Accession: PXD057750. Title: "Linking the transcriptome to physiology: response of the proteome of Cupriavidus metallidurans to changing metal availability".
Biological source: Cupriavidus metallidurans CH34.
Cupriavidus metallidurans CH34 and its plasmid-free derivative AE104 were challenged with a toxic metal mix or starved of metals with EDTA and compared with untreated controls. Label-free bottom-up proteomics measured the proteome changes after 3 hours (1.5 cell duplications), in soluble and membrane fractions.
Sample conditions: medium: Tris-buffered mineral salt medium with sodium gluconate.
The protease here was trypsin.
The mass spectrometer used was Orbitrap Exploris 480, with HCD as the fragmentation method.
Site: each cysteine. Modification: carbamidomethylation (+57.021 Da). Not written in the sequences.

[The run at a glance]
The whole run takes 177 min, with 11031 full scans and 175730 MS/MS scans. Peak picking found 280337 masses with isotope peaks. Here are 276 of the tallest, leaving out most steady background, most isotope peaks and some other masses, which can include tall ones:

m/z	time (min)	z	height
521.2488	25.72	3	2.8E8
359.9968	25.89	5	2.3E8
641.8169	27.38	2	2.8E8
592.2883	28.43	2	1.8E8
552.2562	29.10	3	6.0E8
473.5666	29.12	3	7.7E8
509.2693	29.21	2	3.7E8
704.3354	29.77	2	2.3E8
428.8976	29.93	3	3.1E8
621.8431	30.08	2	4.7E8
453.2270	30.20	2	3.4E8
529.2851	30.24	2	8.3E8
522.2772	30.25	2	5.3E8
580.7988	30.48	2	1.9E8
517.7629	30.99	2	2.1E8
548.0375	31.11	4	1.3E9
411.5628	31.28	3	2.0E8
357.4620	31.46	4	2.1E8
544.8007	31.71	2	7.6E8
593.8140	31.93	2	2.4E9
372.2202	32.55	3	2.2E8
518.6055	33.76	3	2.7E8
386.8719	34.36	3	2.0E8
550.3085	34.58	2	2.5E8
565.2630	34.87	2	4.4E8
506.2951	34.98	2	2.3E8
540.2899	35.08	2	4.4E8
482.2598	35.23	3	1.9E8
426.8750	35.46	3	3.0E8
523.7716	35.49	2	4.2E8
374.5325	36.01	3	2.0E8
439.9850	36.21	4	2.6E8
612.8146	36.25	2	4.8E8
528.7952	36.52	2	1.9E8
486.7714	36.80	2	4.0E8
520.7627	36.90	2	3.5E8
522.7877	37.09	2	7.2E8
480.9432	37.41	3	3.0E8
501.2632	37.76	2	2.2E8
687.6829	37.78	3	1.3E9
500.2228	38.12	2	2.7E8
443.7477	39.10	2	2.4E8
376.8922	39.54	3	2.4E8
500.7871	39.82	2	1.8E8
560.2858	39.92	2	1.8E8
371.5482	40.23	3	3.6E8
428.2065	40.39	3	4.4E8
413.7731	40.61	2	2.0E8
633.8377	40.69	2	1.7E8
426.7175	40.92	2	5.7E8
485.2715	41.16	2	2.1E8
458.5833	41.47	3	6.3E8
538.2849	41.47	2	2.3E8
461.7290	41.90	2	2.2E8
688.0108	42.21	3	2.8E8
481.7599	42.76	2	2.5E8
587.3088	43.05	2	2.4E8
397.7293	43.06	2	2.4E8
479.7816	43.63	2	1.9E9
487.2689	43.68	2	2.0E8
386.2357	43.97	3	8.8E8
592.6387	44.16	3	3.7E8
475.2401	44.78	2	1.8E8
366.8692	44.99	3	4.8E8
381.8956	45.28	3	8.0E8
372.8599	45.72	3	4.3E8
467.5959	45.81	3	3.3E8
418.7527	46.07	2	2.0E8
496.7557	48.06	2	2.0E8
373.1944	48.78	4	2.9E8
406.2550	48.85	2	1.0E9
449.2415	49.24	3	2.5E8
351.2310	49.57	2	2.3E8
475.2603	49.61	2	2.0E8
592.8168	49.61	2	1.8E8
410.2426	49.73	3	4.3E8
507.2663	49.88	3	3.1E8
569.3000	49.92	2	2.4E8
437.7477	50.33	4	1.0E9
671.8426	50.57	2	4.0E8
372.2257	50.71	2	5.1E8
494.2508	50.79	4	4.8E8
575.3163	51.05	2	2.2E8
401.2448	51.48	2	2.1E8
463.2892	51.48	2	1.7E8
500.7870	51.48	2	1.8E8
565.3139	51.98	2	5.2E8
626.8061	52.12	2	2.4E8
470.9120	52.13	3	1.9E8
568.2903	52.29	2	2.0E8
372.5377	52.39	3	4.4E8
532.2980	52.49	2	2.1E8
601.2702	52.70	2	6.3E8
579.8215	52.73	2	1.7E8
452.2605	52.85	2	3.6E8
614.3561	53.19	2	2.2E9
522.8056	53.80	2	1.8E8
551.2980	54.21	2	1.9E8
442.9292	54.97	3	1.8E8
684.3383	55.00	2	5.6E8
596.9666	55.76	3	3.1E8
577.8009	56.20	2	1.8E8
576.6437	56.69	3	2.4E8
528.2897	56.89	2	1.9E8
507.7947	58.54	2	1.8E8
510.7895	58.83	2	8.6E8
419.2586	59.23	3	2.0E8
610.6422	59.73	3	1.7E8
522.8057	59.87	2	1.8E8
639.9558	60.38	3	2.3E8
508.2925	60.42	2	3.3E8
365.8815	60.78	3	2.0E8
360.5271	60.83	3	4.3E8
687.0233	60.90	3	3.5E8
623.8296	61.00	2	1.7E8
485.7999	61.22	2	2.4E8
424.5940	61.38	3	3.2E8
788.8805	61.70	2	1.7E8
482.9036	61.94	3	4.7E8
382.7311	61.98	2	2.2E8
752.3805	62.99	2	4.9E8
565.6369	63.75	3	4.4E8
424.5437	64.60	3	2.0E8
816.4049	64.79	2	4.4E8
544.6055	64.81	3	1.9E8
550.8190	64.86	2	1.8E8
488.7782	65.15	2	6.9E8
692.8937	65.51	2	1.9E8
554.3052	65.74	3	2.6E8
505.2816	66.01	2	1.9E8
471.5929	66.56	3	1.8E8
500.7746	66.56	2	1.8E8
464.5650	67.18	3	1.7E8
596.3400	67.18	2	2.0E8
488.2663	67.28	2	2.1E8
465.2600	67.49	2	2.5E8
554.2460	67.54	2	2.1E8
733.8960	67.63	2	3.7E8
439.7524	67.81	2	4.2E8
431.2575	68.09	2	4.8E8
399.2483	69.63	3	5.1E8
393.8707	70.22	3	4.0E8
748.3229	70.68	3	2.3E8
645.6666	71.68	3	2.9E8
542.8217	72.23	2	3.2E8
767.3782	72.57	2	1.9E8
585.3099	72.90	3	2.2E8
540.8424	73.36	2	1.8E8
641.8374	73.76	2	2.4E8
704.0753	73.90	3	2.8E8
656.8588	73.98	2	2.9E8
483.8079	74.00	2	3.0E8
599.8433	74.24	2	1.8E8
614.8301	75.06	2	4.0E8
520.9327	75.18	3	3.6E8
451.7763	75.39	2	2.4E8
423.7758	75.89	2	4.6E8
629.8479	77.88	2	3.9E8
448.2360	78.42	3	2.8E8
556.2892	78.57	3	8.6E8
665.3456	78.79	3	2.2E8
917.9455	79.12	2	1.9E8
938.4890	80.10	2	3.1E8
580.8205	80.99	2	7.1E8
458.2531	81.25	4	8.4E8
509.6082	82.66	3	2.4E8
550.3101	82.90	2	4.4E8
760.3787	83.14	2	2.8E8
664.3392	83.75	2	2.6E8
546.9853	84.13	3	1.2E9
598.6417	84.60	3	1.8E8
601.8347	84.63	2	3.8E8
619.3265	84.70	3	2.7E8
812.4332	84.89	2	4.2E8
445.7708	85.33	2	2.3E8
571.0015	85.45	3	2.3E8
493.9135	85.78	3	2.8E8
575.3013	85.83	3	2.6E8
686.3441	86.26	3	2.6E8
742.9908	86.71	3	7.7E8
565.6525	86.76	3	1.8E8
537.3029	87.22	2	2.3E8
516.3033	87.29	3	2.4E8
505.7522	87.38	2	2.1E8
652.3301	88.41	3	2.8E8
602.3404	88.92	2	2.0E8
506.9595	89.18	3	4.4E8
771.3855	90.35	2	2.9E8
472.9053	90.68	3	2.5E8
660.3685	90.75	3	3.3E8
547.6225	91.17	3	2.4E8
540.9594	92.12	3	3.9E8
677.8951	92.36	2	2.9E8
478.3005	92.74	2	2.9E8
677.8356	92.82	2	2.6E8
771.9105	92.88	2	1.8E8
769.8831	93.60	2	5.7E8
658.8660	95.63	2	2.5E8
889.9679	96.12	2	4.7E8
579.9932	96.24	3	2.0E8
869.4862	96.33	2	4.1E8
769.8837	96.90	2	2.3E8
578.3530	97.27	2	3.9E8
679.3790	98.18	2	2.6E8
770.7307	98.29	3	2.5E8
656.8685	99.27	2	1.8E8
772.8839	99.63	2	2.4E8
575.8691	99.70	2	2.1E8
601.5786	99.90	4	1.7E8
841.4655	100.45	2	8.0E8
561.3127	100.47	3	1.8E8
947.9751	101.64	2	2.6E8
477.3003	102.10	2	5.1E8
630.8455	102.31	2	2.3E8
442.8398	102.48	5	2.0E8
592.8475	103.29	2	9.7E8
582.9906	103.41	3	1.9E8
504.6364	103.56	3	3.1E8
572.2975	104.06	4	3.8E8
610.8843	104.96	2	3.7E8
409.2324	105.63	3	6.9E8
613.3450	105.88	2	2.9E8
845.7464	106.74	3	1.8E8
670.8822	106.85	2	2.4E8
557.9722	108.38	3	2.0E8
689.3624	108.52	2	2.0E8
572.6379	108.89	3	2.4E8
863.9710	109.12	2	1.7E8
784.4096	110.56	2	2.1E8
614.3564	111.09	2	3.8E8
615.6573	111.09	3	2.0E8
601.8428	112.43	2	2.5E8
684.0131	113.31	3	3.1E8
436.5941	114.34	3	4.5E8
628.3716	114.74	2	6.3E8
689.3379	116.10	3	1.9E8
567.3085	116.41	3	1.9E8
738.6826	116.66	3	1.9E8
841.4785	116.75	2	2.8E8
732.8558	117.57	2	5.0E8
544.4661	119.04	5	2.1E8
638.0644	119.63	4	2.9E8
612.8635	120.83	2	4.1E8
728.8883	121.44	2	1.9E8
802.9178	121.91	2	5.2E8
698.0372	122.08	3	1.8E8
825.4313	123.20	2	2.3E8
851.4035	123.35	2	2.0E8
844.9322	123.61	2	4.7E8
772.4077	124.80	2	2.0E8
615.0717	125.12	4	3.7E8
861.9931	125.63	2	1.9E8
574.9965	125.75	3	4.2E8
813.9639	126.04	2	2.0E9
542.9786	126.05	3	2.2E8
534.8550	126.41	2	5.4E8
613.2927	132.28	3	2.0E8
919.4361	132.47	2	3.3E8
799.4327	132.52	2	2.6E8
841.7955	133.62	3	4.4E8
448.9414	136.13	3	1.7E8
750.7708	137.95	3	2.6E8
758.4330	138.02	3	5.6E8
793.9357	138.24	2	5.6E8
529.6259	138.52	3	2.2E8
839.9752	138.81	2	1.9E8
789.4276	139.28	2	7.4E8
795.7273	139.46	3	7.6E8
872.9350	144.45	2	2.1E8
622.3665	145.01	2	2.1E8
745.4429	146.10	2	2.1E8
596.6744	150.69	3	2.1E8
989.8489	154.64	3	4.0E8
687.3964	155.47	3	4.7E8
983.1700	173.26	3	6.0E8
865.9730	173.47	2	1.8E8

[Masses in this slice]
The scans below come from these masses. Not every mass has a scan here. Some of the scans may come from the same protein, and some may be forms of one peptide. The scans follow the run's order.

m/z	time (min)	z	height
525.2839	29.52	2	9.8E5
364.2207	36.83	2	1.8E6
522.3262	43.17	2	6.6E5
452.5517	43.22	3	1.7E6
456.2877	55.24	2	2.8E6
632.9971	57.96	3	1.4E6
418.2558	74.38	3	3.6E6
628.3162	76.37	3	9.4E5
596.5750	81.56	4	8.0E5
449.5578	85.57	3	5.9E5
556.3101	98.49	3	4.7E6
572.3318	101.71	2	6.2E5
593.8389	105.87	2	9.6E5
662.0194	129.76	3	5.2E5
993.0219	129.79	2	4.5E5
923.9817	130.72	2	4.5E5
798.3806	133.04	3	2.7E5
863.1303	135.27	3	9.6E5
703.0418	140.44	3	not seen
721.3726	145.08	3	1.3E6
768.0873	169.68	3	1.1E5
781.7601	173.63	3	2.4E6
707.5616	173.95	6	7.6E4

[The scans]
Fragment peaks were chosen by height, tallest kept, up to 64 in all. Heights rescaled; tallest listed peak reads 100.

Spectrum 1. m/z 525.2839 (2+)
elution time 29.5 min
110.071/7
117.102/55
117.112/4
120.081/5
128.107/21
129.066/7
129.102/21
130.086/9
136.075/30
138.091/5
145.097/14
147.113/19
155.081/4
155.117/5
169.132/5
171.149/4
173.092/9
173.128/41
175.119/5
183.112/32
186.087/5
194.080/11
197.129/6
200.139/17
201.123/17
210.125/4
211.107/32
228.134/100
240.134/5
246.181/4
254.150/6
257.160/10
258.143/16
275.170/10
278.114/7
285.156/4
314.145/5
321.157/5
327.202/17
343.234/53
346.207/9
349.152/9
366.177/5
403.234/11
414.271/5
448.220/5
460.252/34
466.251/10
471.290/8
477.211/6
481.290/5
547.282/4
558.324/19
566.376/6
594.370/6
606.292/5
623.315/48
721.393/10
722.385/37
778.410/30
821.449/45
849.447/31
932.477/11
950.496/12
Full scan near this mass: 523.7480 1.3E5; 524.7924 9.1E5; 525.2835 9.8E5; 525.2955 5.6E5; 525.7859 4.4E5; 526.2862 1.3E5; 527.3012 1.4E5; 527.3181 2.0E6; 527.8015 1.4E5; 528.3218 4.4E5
Candidates:
1) VTAGYSGAPVK | 0.99
Ion assignments: 129.10 y1-18, 130.09 y1-17, 136.08 imm. Y, 147.11 y1, 173.13 a2, 183.11 b2-18, 201.12 b2, 246.18 y2, 254.15 b3-18, 343.23 y3, 414.27 y4, 471.29 y5, 558.32 y6, 721.39 y7, 778.41 y8, 849.45 y9, 932.48 y10-18, 950.50 y10

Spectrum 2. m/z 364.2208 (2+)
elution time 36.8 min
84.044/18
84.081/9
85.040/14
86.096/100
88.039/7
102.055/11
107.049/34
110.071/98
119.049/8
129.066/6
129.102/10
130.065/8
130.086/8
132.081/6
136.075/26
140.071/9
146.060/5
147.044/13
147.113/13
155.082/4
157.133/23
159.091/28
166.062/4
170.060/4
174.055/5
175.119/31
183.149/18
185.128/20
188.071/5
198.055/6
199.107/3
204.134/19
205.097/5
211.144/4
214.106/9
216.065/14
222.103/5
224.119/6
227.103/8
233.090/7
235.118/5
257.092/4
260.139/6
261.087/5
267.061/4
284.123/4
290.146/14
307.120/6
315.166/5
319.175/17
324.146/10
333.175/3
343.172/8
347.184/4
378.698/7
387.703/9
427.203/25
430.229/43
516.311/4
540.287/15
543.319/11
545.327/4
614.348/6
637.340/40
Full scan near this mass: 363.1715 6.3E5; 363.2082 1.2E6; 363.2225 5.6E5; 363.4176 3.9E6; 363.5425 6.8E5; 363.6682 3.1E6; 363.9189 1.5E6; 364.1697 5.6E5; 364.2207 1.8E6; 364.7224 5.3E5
Candidates:
1) LALPEGK | 0.99
Ion assignments: 84.04 imm. E-18, 84.08 imm. K-17, 86.10 imm. L/I, 102.06 imm. E, 129.10 y1-18, 130.09 y1-17, 147.11 y1, 157.13 a2, 185.13 b2, 204.13 y2, 284.12 int. PEG, 315.17 y3-18, 333.18 y3, 430.23 y4, 543.32 y5, 614.35 y6

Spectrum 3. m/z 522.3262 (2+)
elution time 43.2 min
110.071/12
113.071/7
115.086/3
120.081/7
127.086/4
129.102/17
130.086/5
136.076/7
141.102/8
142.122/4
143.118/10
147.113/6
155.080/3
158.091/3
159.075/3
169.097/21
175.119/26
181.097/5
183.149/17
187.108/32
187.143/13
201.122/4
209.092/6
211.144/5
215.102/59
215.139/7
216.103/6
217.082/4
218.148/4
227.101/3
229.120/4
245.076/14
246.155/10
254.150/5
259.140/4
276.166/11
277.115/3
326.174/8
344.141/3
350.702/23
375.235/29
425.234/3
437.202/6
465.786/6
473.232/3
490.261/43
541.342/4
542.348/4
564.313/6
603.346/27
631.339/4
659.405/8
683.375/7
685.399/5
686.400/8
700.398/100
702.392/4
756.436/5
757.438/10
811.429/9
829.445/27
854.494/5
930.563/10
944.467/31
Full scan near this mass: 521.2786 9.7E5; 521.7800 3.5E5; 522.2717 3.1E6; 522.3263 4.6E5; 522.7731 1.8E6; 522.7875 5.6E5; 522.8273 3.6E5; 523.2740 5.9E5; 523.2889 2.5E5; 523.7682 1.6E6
Candidates:
1) LSALKEIAAK | 0.90
Ion assignments: 129.10 y1-18, 130.09 y1-17, 147.11 y1, 201.12 b2, 218.15 y2, 254.15 b3-18, 465.79 y9^2+, 659.41 y6, 930.56 y9
Probably mixed in: VDEPIDVTR (2+), giving 175.12 y1, 215.10 b2, 276.17 y2, 375.24 y3, 490.26 y4, 603.35 y5, 700.40 y6, 829.45 y7, 944.47 y8

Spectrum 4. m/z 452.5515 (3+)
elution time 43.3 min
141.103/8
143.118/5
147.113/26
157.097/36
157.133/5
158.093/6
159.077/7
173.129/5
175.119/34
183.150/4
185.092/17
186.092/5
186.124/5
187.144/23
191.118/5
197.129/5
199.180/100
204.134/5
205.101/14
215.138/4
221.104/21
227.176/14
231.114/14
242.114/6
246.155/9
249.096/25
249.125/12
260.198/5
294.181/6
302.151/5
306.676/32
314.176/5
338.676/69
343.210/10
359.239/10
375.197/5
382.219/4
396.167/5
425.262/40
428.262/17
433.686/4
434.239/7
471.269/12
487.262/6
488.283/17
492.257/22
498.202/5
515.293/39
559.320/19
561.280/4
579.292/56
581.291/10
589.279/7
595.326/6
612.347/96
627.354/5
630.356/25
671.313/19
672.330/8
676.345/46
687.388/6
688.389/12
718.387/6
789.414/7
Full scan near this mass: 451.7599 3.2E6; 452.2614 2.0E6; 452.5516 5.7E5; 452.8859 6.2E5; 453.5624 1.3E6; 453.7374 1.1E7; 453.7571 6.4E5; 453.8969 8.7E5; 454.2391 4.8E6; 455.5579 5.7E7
Candidates:
1) [-17.0265]-QHFTTMHETLK | 0.90
Ion assignments: 147.11 y1, 221.10 a2, 249.10 b2, 260.20 y2, 314.18 y5^2+, 396.17 b3, 433.69 b7^2+, 498.20 b8^2+, 627.35 y5

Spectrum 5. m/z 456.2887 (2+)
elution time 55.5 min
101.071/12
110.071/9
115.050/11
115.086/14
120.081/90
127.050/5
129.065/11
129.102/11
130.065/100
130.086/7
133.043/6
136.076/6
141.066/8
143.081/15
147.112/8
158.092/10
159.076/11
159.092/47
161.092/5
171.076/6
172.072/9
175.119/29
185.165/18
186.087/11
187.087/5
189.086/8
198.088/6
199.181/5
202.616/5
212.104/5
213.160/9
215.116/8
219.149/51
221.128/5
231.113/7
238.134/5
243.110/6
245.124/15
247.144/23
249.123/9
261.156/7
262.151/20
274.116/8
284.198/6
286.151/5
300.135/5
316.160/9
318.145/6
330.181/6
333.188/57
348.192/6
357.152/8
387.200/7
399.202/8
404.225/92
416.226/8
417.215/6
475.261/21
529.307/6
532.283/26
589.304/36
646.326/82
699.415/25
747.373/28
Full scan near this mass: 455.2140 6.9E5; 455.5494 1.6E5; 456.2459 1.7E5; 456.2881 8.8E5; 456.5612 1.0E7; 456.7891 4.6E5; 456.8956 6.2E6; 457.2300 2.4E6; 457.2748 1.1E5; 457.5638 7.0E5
Candidates:
1) IVAVLPGSR | 0.85
Ion assignments: 158.09 y1-17, 175.12 y1, 185.17 a2, 213.16 b2, 245.12 y2-17, 262.15 y2, 284.20 b3, 399.20 y4-17, 416.23 y4, 529.31 y5, 699.42 y7
Probably mixed in: VFTSWTGGGAAASR (3+), giving 247.14 b2, 333.19 y3, 348.19 b3, 404.23 y4, 475.26 y5, 532.28 y6, 589.30 y7, 646.33 y8, 747.37 y9

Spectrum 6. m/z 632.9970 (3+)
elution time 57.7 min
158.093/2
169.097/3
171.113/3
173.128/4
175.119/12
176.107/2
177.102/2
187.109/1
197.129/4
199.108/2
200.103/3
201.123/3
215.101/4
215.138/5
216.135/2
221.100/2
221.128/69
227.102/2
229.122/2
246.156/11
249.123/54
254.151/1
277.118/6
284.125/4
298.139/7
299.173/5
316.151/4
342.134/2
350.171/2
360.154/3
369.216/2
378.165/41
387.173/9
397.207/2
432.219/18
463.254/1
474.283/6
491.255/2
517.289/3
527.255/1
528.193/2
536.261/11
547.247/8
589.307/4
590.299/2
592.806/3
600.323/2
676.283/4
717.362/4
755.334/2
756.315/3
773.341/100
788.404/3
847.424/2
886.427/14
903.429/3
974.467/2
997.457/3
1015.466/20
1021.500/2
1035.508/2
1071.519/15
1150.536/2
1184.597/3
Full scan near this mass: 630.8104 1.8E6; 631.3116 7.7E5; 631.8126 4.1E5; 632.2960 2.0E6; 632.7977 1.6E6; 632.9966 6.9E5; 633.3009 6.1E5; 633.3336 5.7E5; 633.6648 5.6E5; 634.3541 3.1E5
Candidates:
1) VDTVQAVLPADAGAN[+0.9840]GNKR | 0.98
Ion assignments: 158.09 y1-17, 175.12 y1, 187.11 a2, 215.10 b2, 298.14 b3-18, 316.15 b3, 397.21 b4-18, 474.28 y4, 527.26 y11-18^2+, 536.26 y11^2+, 589.31 y5, 592.81 y12^2+, 717.36 y7, 788.40 y8, 903.43 y9, 974.47 y10, 1071.52 y11, 1184.60 y12

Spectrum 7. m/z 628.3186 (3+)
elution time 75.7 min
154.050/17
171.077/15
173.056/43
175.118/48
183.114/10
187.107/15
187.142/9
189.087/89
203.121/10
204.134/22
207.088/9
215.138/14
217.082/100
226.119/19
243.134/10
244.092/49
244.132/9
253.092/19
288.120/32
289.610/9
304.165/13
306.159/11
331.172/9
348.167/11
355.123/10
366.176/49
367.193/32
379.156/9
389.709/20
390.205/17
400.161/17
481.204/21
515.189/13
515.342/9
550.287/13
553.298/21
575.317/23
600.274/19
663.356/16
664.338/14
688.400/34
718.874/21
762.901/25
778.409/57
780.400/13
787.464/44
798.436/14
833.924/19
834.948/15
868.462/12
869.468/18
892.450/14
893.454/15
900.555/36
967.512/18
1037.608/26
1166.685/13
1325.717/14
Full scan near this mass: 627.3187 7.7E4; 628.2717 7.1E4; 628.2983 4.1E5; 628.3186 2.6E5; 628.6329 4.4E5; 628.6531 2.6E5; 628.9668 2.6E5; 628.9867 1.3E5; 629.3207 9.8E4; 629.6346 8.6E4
Candidates:
1) SEAAAQCQHLVLSALER | 0.99
Ion assignments: 175.12 y1, 189.09 a2, 215.14 int. LE-28, 217.08 b2, 243.13 int. LE, 288.12 b3, 304.17 y2, 575.32 y5, 663.36 y11^2+, 688.40 y6, 718.87 y12-17^2+, 762.90 y13^2+, 787.46 y7, 798.44 y14^2+, 833.92 y15^2+, 900.56 y8, 1037.61 y9, 1325.72 y11

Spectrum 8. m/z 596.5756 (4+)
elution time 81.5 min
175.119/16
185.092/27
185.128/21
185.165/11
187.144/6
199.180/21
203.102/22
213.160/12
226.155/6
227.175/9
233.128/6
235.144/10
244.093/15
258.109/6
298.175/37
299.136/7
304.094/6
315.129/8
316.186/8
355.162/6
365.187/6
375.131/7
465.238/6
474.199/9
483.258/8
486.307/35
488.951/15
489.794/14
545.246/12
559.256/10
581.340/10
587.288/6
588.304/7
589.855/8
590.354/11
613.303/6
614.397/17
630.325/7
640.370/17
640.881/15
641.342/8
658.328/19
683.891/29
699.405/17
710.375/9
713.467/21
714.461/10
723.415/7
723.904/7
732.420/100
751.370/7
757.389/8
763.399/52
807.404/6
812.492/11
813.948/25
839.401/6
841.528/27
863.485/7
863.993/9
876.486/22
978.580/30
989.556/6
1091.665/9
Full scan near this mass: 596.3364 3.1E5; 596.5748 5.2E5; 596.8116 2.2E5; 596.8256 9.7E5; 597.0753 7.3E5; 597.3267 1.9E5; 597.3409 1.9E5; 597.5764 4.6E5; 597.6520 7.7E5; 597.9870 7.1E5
Candidates:
1) LAAGDMVVYPSTSLHQVKPITR | 0.99
Ion assignments: 175.12 y1, 185.09 int. PS, 185.13 b2, 226.16 int. KP, 235.14 y4-17^2+, 244.09 int. AGD, 304.09 int. GDM, 315.13 int. AAGD, 375.13 int. AGDM, 486.31 y4, 489.79 y8^2+, 559.26 b6, 581.34 y10-17^2+, 589.86 y10^2+, 590.35 y10^2+ M+1, 614.40 y5, 630.33 a7, 640.37 y11^2+, 658.33 b7, 683.89 y12^2+, 713.47 y6, 723.42 y13-18^2+, 723.90 y13-17^2+, 732.42 y13^2+, 757.39 b8, 813.95 y14^2+, 841.53 y7, 863.49 y15^2+, 863.99 y15^2+ M+1, 978.58 y8, 1091.67 y9

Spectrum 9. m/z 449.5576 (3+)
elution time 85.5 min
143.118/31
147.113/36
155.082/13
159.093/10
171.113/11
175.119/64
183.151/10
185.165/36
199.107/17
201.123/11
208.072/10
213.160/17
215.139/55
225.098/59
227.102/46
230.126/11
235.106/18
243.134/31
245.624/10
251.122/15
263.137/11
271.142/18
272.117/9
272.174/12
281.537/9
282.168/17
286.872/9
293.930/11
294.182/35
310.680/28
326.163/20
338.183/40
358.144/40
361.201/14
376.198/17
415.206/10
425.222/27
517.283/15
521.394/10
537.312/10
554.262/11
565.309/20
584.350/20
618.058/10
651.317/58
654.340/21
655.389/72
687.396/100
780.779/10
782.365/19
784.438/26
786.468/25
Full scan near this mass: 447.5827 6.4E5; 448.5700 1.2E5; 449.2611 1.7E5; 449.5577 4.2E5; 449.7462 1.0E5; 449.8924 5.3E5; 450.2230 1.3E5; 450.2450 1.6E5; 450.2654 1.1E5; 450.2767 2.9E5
Candidates: unidentified

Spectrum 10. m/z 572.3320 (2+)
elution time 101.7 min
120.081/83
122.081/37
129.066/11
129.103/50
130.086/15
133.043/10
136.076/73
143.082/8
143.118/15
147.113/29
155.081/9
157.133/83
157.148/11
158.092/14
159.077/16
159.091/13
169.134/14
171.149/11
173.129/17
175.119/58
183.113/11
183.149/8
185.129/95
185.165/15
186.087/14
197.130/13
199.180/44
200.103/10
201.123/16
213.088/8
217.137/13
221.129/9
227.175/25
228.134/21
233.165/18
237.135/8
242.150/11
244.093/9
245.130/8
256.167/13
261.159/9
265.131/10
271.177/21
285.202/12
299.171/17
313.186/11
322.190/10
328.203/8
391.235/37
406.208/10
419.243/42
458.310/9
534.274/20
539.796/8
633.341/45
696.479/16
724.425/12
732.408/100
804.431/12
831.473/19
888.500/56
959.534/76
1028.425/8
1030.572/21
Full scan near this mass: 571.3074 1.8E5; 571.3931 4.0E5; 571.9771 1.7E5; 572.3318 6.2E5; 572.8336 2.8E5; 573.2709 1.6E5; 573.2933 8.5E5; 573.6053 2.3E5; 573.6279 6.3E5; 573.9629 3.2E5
Candidates:
1) LAAGVVVDLMR | 0.99
Ion assignments: 129.07 int. AG, 143.08 int. AA, 157.13 a2, 158.09 y1-17, 175.12 y1, 185.13 b2, 200.10 int. AAG, 228.13 int. AGV, 256.17 b3, 299.17 int. AAGV, 313.19 b4, 419.24 y3, 534.27 y4, 633.34 y5, 732.41 y6, 831.47 y7, 888.50 y8, 959.53 y9, 1030.57 y10

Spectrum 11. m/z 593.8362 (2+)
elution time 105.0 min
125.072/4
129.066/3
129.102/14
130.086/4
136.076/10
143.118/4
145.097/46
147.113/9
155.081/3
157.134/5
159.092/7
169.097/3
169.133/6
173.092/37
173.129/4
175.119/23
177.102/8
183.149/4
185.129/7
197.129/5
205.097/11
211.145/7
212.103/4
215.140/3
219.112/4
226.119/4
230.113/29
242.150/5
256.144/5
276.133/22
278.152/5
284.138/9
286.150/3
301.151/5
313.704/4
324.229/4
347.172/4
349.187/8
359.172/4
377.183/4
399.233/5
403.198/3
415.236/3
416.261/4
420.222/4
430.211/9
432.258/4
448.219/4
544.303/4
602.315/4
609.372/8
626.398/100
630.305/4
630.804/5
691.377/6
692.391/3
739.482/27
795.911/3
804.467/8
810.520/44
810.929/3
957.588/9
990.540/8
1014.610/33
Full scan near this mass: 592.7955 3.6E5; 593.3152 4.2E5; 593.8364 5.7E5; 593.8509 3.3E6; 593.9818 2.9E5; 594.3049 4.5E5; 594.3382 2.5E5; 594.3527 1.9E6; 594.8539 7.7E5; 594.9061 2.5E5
Candidates:
1) VPWLTAQIMK | 0.90
Ion assignments: 129.10 y1-18, 130.09 y1-17, 147.11 y1, 159.09 imm. W, 169.13 a2, 197.13 b2, 278.15 y2, 544.30 y9^2+, 691.38 y6, 804.47 y7, 990.54 y8

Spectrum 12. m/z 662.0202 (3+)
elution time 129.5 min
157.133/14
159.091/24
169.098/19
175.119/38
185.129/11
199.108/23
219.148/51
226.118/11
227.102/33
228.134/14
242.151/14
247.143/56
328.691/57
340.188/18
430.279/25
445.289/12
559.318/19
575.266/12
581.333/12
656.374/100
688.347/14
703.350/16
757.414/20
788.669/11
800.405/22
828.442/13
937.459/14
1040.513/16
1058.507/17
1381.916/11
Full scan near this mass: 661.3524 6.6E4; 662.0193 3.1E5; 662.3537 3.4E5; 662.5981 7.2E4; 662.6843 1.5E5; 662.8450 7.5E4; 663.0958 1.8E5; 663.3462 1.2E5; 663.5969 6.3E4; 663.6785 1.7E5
Candidates:
1) FVVPELLQDDATPEALAR | 0.90
Ion assignments: 157.13 int. AL-28, 175.12 y1, 185.13 int. AL, 199.11 int. TP, 219.15 a2, 227.10 int. PE, 242.15 int. LQ, 247.14 b2, 328.69 y6^2+, 340.19 int. PEL, 430.28 y4, 559.32 y5, 656.37 y6, 757.41 y7, 828.44 y8, 1040.51 y10-18, 1058.51 y10

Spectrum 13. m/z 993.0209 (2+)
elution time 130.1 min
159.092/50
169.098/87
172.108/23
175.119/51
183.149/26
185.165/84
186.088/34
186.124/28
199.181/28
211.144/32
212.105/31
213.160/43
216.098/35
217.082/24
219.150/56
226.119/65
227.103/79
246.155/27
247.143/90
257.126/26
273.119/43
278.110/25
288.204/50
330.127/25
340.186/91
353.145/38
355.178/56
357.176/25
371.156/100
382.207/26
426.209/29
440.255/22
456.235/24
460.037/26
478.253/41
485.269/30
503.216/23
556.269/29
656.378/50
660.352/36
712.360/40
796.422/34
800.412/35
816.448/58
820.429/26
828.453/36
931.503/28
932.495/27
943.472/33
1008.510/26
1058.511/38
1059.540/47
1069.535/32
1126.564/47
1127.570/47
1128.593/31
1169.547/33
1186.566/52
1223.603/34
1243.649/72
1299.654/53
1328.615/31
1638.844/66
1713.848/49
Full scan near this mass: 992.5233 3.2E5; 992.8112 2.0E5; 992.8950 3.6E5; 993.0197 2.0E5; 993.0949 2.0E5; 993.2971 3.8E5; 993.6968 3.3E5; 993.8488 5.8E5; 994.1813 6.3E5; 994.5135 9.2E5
Candidates:
1) FVVPELLQDDATPEALAR at M+1 | 0.99
Ion assignments: 175.12 y1, 219.15 a2, 246.16 y2, 247.14 b2, 340.19 int. PEL, 357.18 int. LQD, 656.38 y6, 828.45 y8, 943.47 y9, 1058.51 y10, 1169.55 y11-17, 1186.57 y11, 1299.65 y12, 1638.84 y15

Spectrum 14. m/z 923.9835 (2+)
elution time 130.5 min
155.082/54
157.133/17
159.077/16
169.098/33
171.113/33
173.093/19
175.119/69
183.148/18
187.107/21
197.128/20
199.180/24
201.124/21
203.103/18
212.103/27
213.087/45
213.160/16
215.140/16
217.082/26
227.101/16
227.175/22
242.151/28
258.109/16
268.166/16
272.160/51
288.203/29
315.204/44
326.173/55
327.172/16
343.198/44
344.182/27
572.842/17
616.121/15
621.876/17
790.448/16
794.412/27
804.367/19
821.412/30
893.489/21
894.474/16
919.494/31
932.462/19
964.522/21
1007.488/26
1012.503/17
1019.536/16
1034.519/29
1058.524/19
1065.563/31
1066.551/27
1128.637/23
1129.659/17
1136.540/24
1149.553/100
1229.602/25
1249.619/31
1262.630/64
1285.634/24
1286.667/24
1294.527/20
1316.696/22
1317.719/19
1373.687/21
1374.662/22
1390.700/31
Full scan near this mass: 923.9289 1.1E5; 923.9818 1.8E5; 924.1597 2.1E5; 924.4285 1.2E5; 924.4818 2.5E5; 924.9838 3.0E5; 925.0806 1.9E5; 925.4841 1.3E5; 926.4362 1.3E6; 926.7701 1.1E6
Candidates:
1) ETLLQLN[+0.9840]DEGNIAFLR | 0.99
Ion assignments: 175.12 y1, 203.10 a2, 213.09 b2-18, 288.20 y2, 326.17 b3-18, 344.18 b3, 790.45 y7, 919.49 y8, 1034.52 y9, 1149.55 y10, 1262.63 y11, 1373.69 y12-17, 1390.70 y12

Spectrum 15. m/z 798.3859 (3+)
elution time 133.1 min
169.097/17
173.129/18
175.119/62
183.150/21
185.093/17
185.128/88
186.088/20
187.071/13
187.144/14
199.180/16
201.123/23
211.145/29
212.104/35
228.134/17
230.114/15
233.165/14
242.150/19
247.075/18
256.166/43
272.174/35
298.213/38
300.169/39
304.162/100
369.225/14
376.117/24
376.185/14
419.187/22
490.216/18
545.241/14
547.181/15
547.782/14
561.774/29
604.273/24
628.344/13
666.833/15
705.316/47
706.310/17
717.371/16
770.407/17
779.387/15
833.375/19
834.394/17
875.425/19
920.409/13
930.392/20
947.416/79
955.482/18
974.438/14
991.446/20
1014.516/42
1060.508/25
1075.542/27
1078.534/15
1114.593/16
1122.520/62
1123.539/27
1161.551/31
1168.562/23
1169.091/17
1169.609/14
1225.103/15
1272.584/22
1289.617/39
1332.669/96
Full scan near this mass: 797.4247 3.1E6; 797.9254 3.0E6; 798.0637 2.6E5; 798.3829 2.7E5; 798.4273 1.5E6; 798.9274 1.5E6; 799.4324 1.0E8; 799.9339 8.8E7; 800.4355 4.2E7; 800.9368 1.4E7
Candidates:
1) ALLFDMDNAIQTLNQTNADER | 0.99
Ion assignments: 175.12 y1, 185.13 b2, 298.21 b3, 304.16 y2, 376.19 int. LFD, 419.19 y3, 604.27 y5, 705.32 y6, 833.38 y7, 920.41 b8, 930.39 y8-17, 947.42 y8, 974.44 b9-17, 991.45 b9, 1060.51 y9, 1161.55 y10, 1272.58 y11-17, 1289.62 y11

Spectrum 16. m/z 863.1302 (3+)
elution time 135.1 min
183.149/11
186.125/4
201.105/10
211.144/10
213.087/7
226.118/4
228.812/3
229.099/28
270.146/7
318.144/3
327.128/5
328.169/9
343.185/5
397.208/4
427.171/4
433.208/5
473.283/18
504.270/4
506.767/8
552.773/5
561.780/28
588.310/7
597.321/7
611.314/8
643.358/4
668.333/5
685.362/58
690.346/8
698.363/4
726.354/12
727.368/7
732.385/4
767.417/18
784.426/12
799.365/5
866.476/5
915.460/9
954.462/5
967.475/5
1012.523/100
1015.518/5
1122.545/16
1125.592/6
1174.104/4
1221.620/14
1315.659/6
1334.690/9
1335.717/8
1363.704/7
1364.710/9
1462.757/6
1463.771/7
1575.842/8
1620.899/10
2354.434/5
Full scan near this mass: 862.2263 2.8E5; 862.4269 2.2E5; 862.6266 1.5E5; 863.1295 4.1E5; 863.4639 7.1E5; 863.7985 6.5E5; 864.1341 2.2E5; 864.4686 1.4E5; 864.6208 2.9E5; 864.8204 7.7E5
Candidates:
1) AGIPATYVGHPLADVIPMVPDVAGAR | 0.90
Ion assignments: 183.15 int. IP-28, 201.11 int. PM-28, 211.14 int. IP, 213.09 int. PD, 229.10 int. PM, 270.15 int. PAT, 328.17 int. PMV, 343.19 y7^2+, 397.21 int. PLAD, 433.21 int. PATY, 473.28 y5, 506.77 y10^2+, 588.31 y6, 668.33 y7-17, 685.36 y7, 767.42 y8-17, 784.43 y8, 915.46 y9, 1012.52 y10, 1125.59 y11, 1363.70 b14, 1364.71 b14 M+1, 1462.76 b15, 1463.77 b15 M+1, 1575.84 b16, 1620.90 y16

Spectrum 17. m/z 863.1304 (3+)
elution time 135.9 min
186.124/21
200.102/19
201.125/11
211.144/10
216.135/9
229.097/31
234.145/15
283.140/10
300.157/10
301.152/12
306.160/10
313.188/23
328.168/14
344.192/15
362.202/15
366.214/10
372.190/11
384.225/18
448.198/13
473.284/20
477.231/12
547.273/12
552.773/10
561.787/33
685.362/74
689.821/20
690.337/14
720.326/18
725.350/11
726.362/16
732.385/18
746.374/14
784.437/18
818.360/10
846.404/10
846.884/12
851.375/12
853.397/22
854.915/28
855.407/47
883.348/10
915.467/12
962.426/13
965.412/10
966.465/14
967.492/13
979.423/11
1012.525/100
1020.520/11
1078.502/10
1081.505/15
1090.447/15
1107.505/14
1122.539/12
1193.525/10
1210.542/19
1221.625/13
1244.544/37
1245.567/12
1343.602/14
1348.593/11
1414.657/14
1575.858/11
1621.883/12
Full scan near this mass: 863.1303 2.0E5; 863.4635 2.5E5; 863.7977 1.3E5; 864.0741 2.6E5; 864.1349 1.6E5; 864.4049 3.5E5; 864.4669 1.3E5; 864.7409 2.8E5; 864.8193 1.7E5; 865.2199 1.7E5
Same precursor as scan 16. Shared peaks include scan 16's b16, y5, y7, y8, y9 and y10.
Candidates:
1) AGIPATYVGHPLADVIPMVPDVAGAR | 0.60
Ion assignments: 200.10 int. AGA, 300.16 int. LAD, 328.17 int. PMV, 473.28 y5, 685.36 y7, 784.44 y8, 915.47 y9, 967.49 b10, 1012.53 y10, 1575.86 b16

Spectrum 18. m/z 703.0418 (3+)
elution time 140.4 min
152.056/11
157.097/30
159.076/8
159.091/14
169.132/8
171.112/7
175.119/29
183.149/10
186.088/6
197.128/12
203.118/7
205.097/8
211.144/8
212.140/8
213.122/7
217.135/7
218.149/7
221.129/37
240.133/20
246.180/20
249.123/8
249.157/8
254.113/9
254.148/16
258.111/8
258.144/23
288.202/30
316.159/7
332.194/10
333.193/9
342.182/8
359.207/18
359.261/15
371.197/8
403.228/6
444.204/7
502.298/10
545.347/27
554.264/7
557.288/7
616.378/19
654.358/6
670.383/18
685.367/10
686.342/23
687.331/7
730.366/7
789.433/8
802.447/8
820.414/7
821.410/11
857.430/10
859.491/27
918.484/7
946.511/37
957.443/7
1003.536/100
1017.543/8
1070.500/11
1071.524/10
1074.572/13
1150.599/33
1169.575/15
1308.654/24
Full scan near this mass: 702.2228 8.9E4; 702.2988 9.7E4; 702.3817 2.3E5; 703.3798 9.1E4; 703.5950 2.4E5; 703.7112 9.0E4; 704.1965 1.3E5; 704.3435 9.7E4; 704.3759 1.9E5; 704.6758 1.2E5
Candidates:
1) YLSPTMQLVGVESSIVDIR | 0.90
Ion assignments: 175.12 y1, 249.16 a2, 288.20 y2, 403.23 y3, 502.30 y4, 789.43 y7, 918.48 y8, 1017.54 y9, 1074.57 y10

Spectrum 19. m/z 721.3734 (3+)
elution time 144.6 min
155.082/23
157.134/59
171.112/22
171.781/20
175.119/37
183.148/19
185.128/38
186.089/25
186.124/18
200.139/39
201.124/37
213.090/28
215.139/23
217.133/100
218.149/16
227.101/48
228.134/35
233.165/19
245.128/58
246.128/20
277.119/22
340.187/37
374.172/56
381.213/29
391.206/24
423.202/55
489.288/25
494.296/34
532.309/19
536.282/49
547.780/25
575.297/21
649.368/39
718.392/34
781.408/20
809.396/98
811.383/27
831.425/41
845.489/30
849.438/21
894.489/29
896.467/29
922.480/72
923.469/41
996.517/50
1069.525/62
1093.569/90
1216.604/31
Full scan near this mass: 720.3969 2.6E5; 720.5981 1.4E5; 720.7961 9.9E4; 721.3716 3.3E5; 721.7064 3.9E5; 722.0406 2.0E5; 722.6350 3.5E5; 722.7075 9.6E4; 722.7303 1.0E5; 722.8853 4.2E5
Candidates:
1) AVDHILCLFPFEPEIYAK | 0.99
Ion assignments: 171.11 b2, 200.14 y2-18, 201.12 y2-17, 218.15 y2, 340.19 int. PEI, 374.17 int. PFE, 381.21 y3, 423.20 b4, 494.30 y4, 536.28 b5, 649.37 b6, 809.40 b7, 831.43 y7-18, 849.44 y7, 894.49 a8, 922.48 b8, 996.52 y8, 1093.57 y9

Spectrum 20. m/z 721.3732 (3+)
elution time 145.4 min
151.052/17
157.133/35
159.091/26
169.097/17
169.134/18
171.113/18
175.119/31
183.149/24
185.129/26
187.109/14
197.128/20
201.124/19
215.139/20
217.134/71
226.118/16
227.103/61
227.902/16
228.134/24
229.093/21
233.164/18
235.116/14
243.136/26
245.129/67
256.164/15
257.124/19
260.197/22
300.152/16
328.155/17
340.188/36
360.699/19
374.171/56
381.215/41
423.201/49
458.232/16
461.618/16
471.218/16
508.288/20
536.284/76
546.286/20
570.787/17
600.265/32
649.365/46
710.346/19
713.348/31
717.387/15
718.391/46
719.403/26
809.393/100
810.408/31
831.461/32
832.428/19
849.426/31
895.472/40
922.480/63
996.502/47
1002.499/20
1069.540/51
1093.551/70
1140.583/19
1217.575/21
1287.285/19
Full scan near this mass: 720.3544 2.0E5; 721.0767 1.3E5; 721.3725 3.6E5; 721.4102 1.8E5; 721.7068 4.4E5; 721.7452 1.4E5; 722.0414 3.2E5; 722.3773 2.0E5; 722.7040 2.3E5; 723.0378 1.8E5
Same precursor as scan 19. The peaks in common include that scan's b5, b6, b7, b8, y3, y7, y8 and y9.
Candidates:
1) AVDHILCLFPFEPEIYAK | 0.99
Ion assignments: 171.11 b2, 201.12 y2-17, 340.19 int. PEI, 360.70 y6^2+, 374.17 int. PFE, 381.22 y3, 423.20 b4, 508.29 a5, 536.28 b5, 600.27 int. PFEPE, 649.37 b6, 713.35 int. PFEPEI, 809.39 b7, 849.43 y7, 922.48 b8, 996.50 y8, 1069.54 b9, 1093.55 y9

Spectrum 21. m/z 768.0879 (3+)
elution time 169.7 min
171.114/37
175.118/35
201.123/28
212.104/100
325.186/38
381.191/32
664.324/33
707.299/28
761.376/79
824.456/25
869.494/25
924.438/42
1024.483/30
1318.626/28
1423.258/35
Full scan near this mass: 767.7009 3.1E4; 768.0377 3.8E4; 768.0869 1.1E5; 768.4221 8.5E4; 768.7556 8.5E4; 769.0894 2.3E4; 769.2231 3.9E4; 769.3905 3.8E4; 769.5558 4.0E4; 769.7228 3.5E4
Candidates:
1) NPLFISAVLPNIVYPPMFNR | 0.90
Ion assignments: 171.11 int. AV, 175.12 y1, 201.12 int. IS, 212.10 b2, 325.19 b3, 381.19 y6^2+, 664.32 y5, 761.38 y6, 924.44 y7

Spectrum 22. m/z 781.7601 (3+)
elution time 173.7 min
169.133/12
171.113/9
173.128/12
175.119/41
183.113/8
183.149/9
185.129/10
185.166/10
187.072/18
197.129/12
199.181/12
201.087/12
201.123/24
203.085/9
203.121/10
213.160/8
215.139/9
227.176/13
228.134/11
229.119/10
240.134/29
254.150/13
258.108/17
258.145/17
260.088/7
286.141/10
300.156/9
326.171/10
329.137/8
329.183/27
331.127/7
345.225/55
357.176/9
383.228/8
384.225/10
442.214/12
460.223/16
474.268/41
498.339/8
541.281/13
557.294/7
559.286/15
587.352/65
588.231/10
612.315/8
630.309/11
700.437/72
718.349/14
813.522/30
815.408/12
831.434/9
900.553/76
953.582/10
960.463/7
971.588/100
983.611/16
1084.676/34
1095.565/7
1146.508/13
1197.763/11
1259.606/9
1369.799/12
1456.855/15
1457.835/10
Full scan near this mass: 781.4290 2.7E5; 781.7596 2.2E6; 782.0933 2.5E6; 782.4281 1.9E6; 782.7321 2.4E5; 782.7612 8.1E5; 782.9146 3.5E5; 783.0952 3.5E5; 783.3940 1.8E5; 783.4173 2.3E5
Candidates:
1) GSIAMVAGEASGDLLASLLLEGLR | 0.99
Ion assignments: 171.11 int. VA, 173.13 int. SI-28, 175.12 y1, 183.11 int. SI-18, 185.13 int. IA, 187.07 int. GE, 199.18 int. LL-28, 201.09 int. EA, 201.12 int. SI, 203.09 int. AM, 227.18 int. LL, 228.13 int. VAG, 229.12 int. DL, 240.13 b3-18, 258.11 int. AGE, 258.15 b3, 260.09 int. SGD, 286.14 int. GDL, 300.16 int. LEG, 329.18 b4, 331.13 int. ASGD, 345.23 y3, 357.18 int. VAGE, 442.21 b5-18, 460.22 b5, 474.27 y4, 541.28 b6-18, 559.29 b6, 587.35 y5, 612.32 b7-18, 700.44 y6, 813.52 y7, 900.55 y8, 953.58 y9-18, 971.59 y9, 1084.68 y10, 1146.51 b13, 1197.76 y11, 1259.61 b14, 1369.80 y13, 1456.86 y14

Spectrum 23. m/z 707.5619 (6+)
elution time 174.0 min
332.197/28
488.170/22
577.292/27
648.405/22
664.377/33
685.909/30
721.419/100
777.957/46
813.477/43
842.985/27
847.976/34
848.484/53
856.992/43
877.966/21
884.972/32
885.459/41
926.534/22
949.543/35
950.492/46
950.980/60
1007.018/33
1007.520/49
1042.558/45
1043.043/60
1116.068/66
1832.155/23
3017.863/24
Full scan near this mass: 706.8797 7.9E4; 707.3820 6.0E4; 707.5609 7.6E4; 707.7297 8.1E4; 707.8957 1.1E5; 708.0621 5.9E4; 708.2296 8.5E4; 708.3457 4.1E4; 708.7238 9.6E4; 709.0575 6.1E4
Candidates:
1) ISANRRPFLLTTALASLALFALMSYLLRHYQSEGFLR | 0.90
Ion assignments: 332.20 int. ALF, 685.91 b12^2+, 721.42 b13^2+, 777.96 b14^2+, 813.48 b15^2+, 847.98 b16-18^2+, 848.48 b16-17^2+, 856.99 b16^2+, 884.97 y14^2+, 950.49 y15^2+, 1007.02 y16^2+, 1007.52 y16^2+ M+1, 1042.56 y17^2+, 1116.07 y18^2+

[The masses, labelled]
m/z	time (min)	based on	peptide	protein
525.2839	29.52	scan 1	VTAGYSGAPVK	Rmet_3078
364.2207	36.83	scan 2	LALPEGK	lpxB
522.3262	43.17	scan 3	LSALKEIAAK	Lipopolysaccharide biosynthesis protein (Q1LJR6)
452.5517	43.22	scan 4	[-17.0265]-QHFTTMHETLK	lpxB
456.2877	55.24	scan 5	IVAVLPGSR	lpxB
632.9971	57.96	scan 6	VDTVQAVLPADAGAN[+0.9840]GNKR	lpxB
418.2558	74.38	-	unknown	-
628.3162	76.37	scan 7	SEAAAQCQHLVLSALER	Rmet_3078
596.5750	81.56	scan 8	LAAGDMVVYPSTSLHQVKPITR	Rmet_3078
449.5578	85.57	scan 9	unknown	-
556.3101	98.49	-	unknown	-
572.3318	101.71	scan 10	LAAGVVVDLMR	lpxB
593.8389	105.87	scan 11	VPWLTAQIMK	lpxB
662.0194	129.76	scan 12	FVVPELLQDDATPEALAR	lpxB
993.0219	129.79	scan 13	FVVPELLQDDATPEALAR at M+1	lpxB
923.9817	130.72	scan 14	ETLLQLN[+0.9840]DEGNIAFLR	lpxB
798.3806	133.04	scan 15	ALLFDMDNAIQTLNQTNADER	Rmet_3078
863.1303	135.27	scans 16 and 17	AGIPATYVGHPLADVIPMVPDVAGAR	lpxB
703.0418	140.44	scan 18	YLSPTMQLVGVESSIVDIR	Lipopolysaccharide biosynthesis protein (Q1LJR6)
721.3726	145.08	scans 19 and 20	AVDHILCLFPFEPEIYAK	lpxB
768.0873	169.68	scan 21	NPLFISAVLPNIVYPPMFNR	Rmet_3078
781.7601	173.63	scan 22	GSIAMVAGEASGDLLASLLLEGLR	lpxB
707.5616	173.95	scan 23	ISANRRPFLLTTALASLALFALMSYLLRHYQSEGFLR	Lipopolysaccharide biosynthesis protein (Q1LJR6)

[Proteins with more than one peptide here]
- Scans 1, 7, 8, 15 and 21: 5 peptides of PKHD-type hydroxylase Rmet_3078 (Rmet_3078, Q1LIS6). These scans cover residues 33-43, 52-88, 147-168 and 189-209 of its 228 residues.
- Scans 2, 4, 5, 6, 10, 11, 12, 13, 14, 16, 19, 20 and 22: 11 peptides of Lipid-A-disaccharide synthase (lpxB, Q1LNE5). These scans cover residues 2-44, 154-197, 200-206, 208-216, 309-318, 336-380 and 386-396 of its 401 residues. Scan 17 may belong here too.
- Scans 3, 18 and 23: 3 peptides of Lipopolysaccharide biosynthesis protein (Rmet_2737, Q1LJR6). These scans cover residues 24-60, 208-217 and 239-257 of its 398 residues.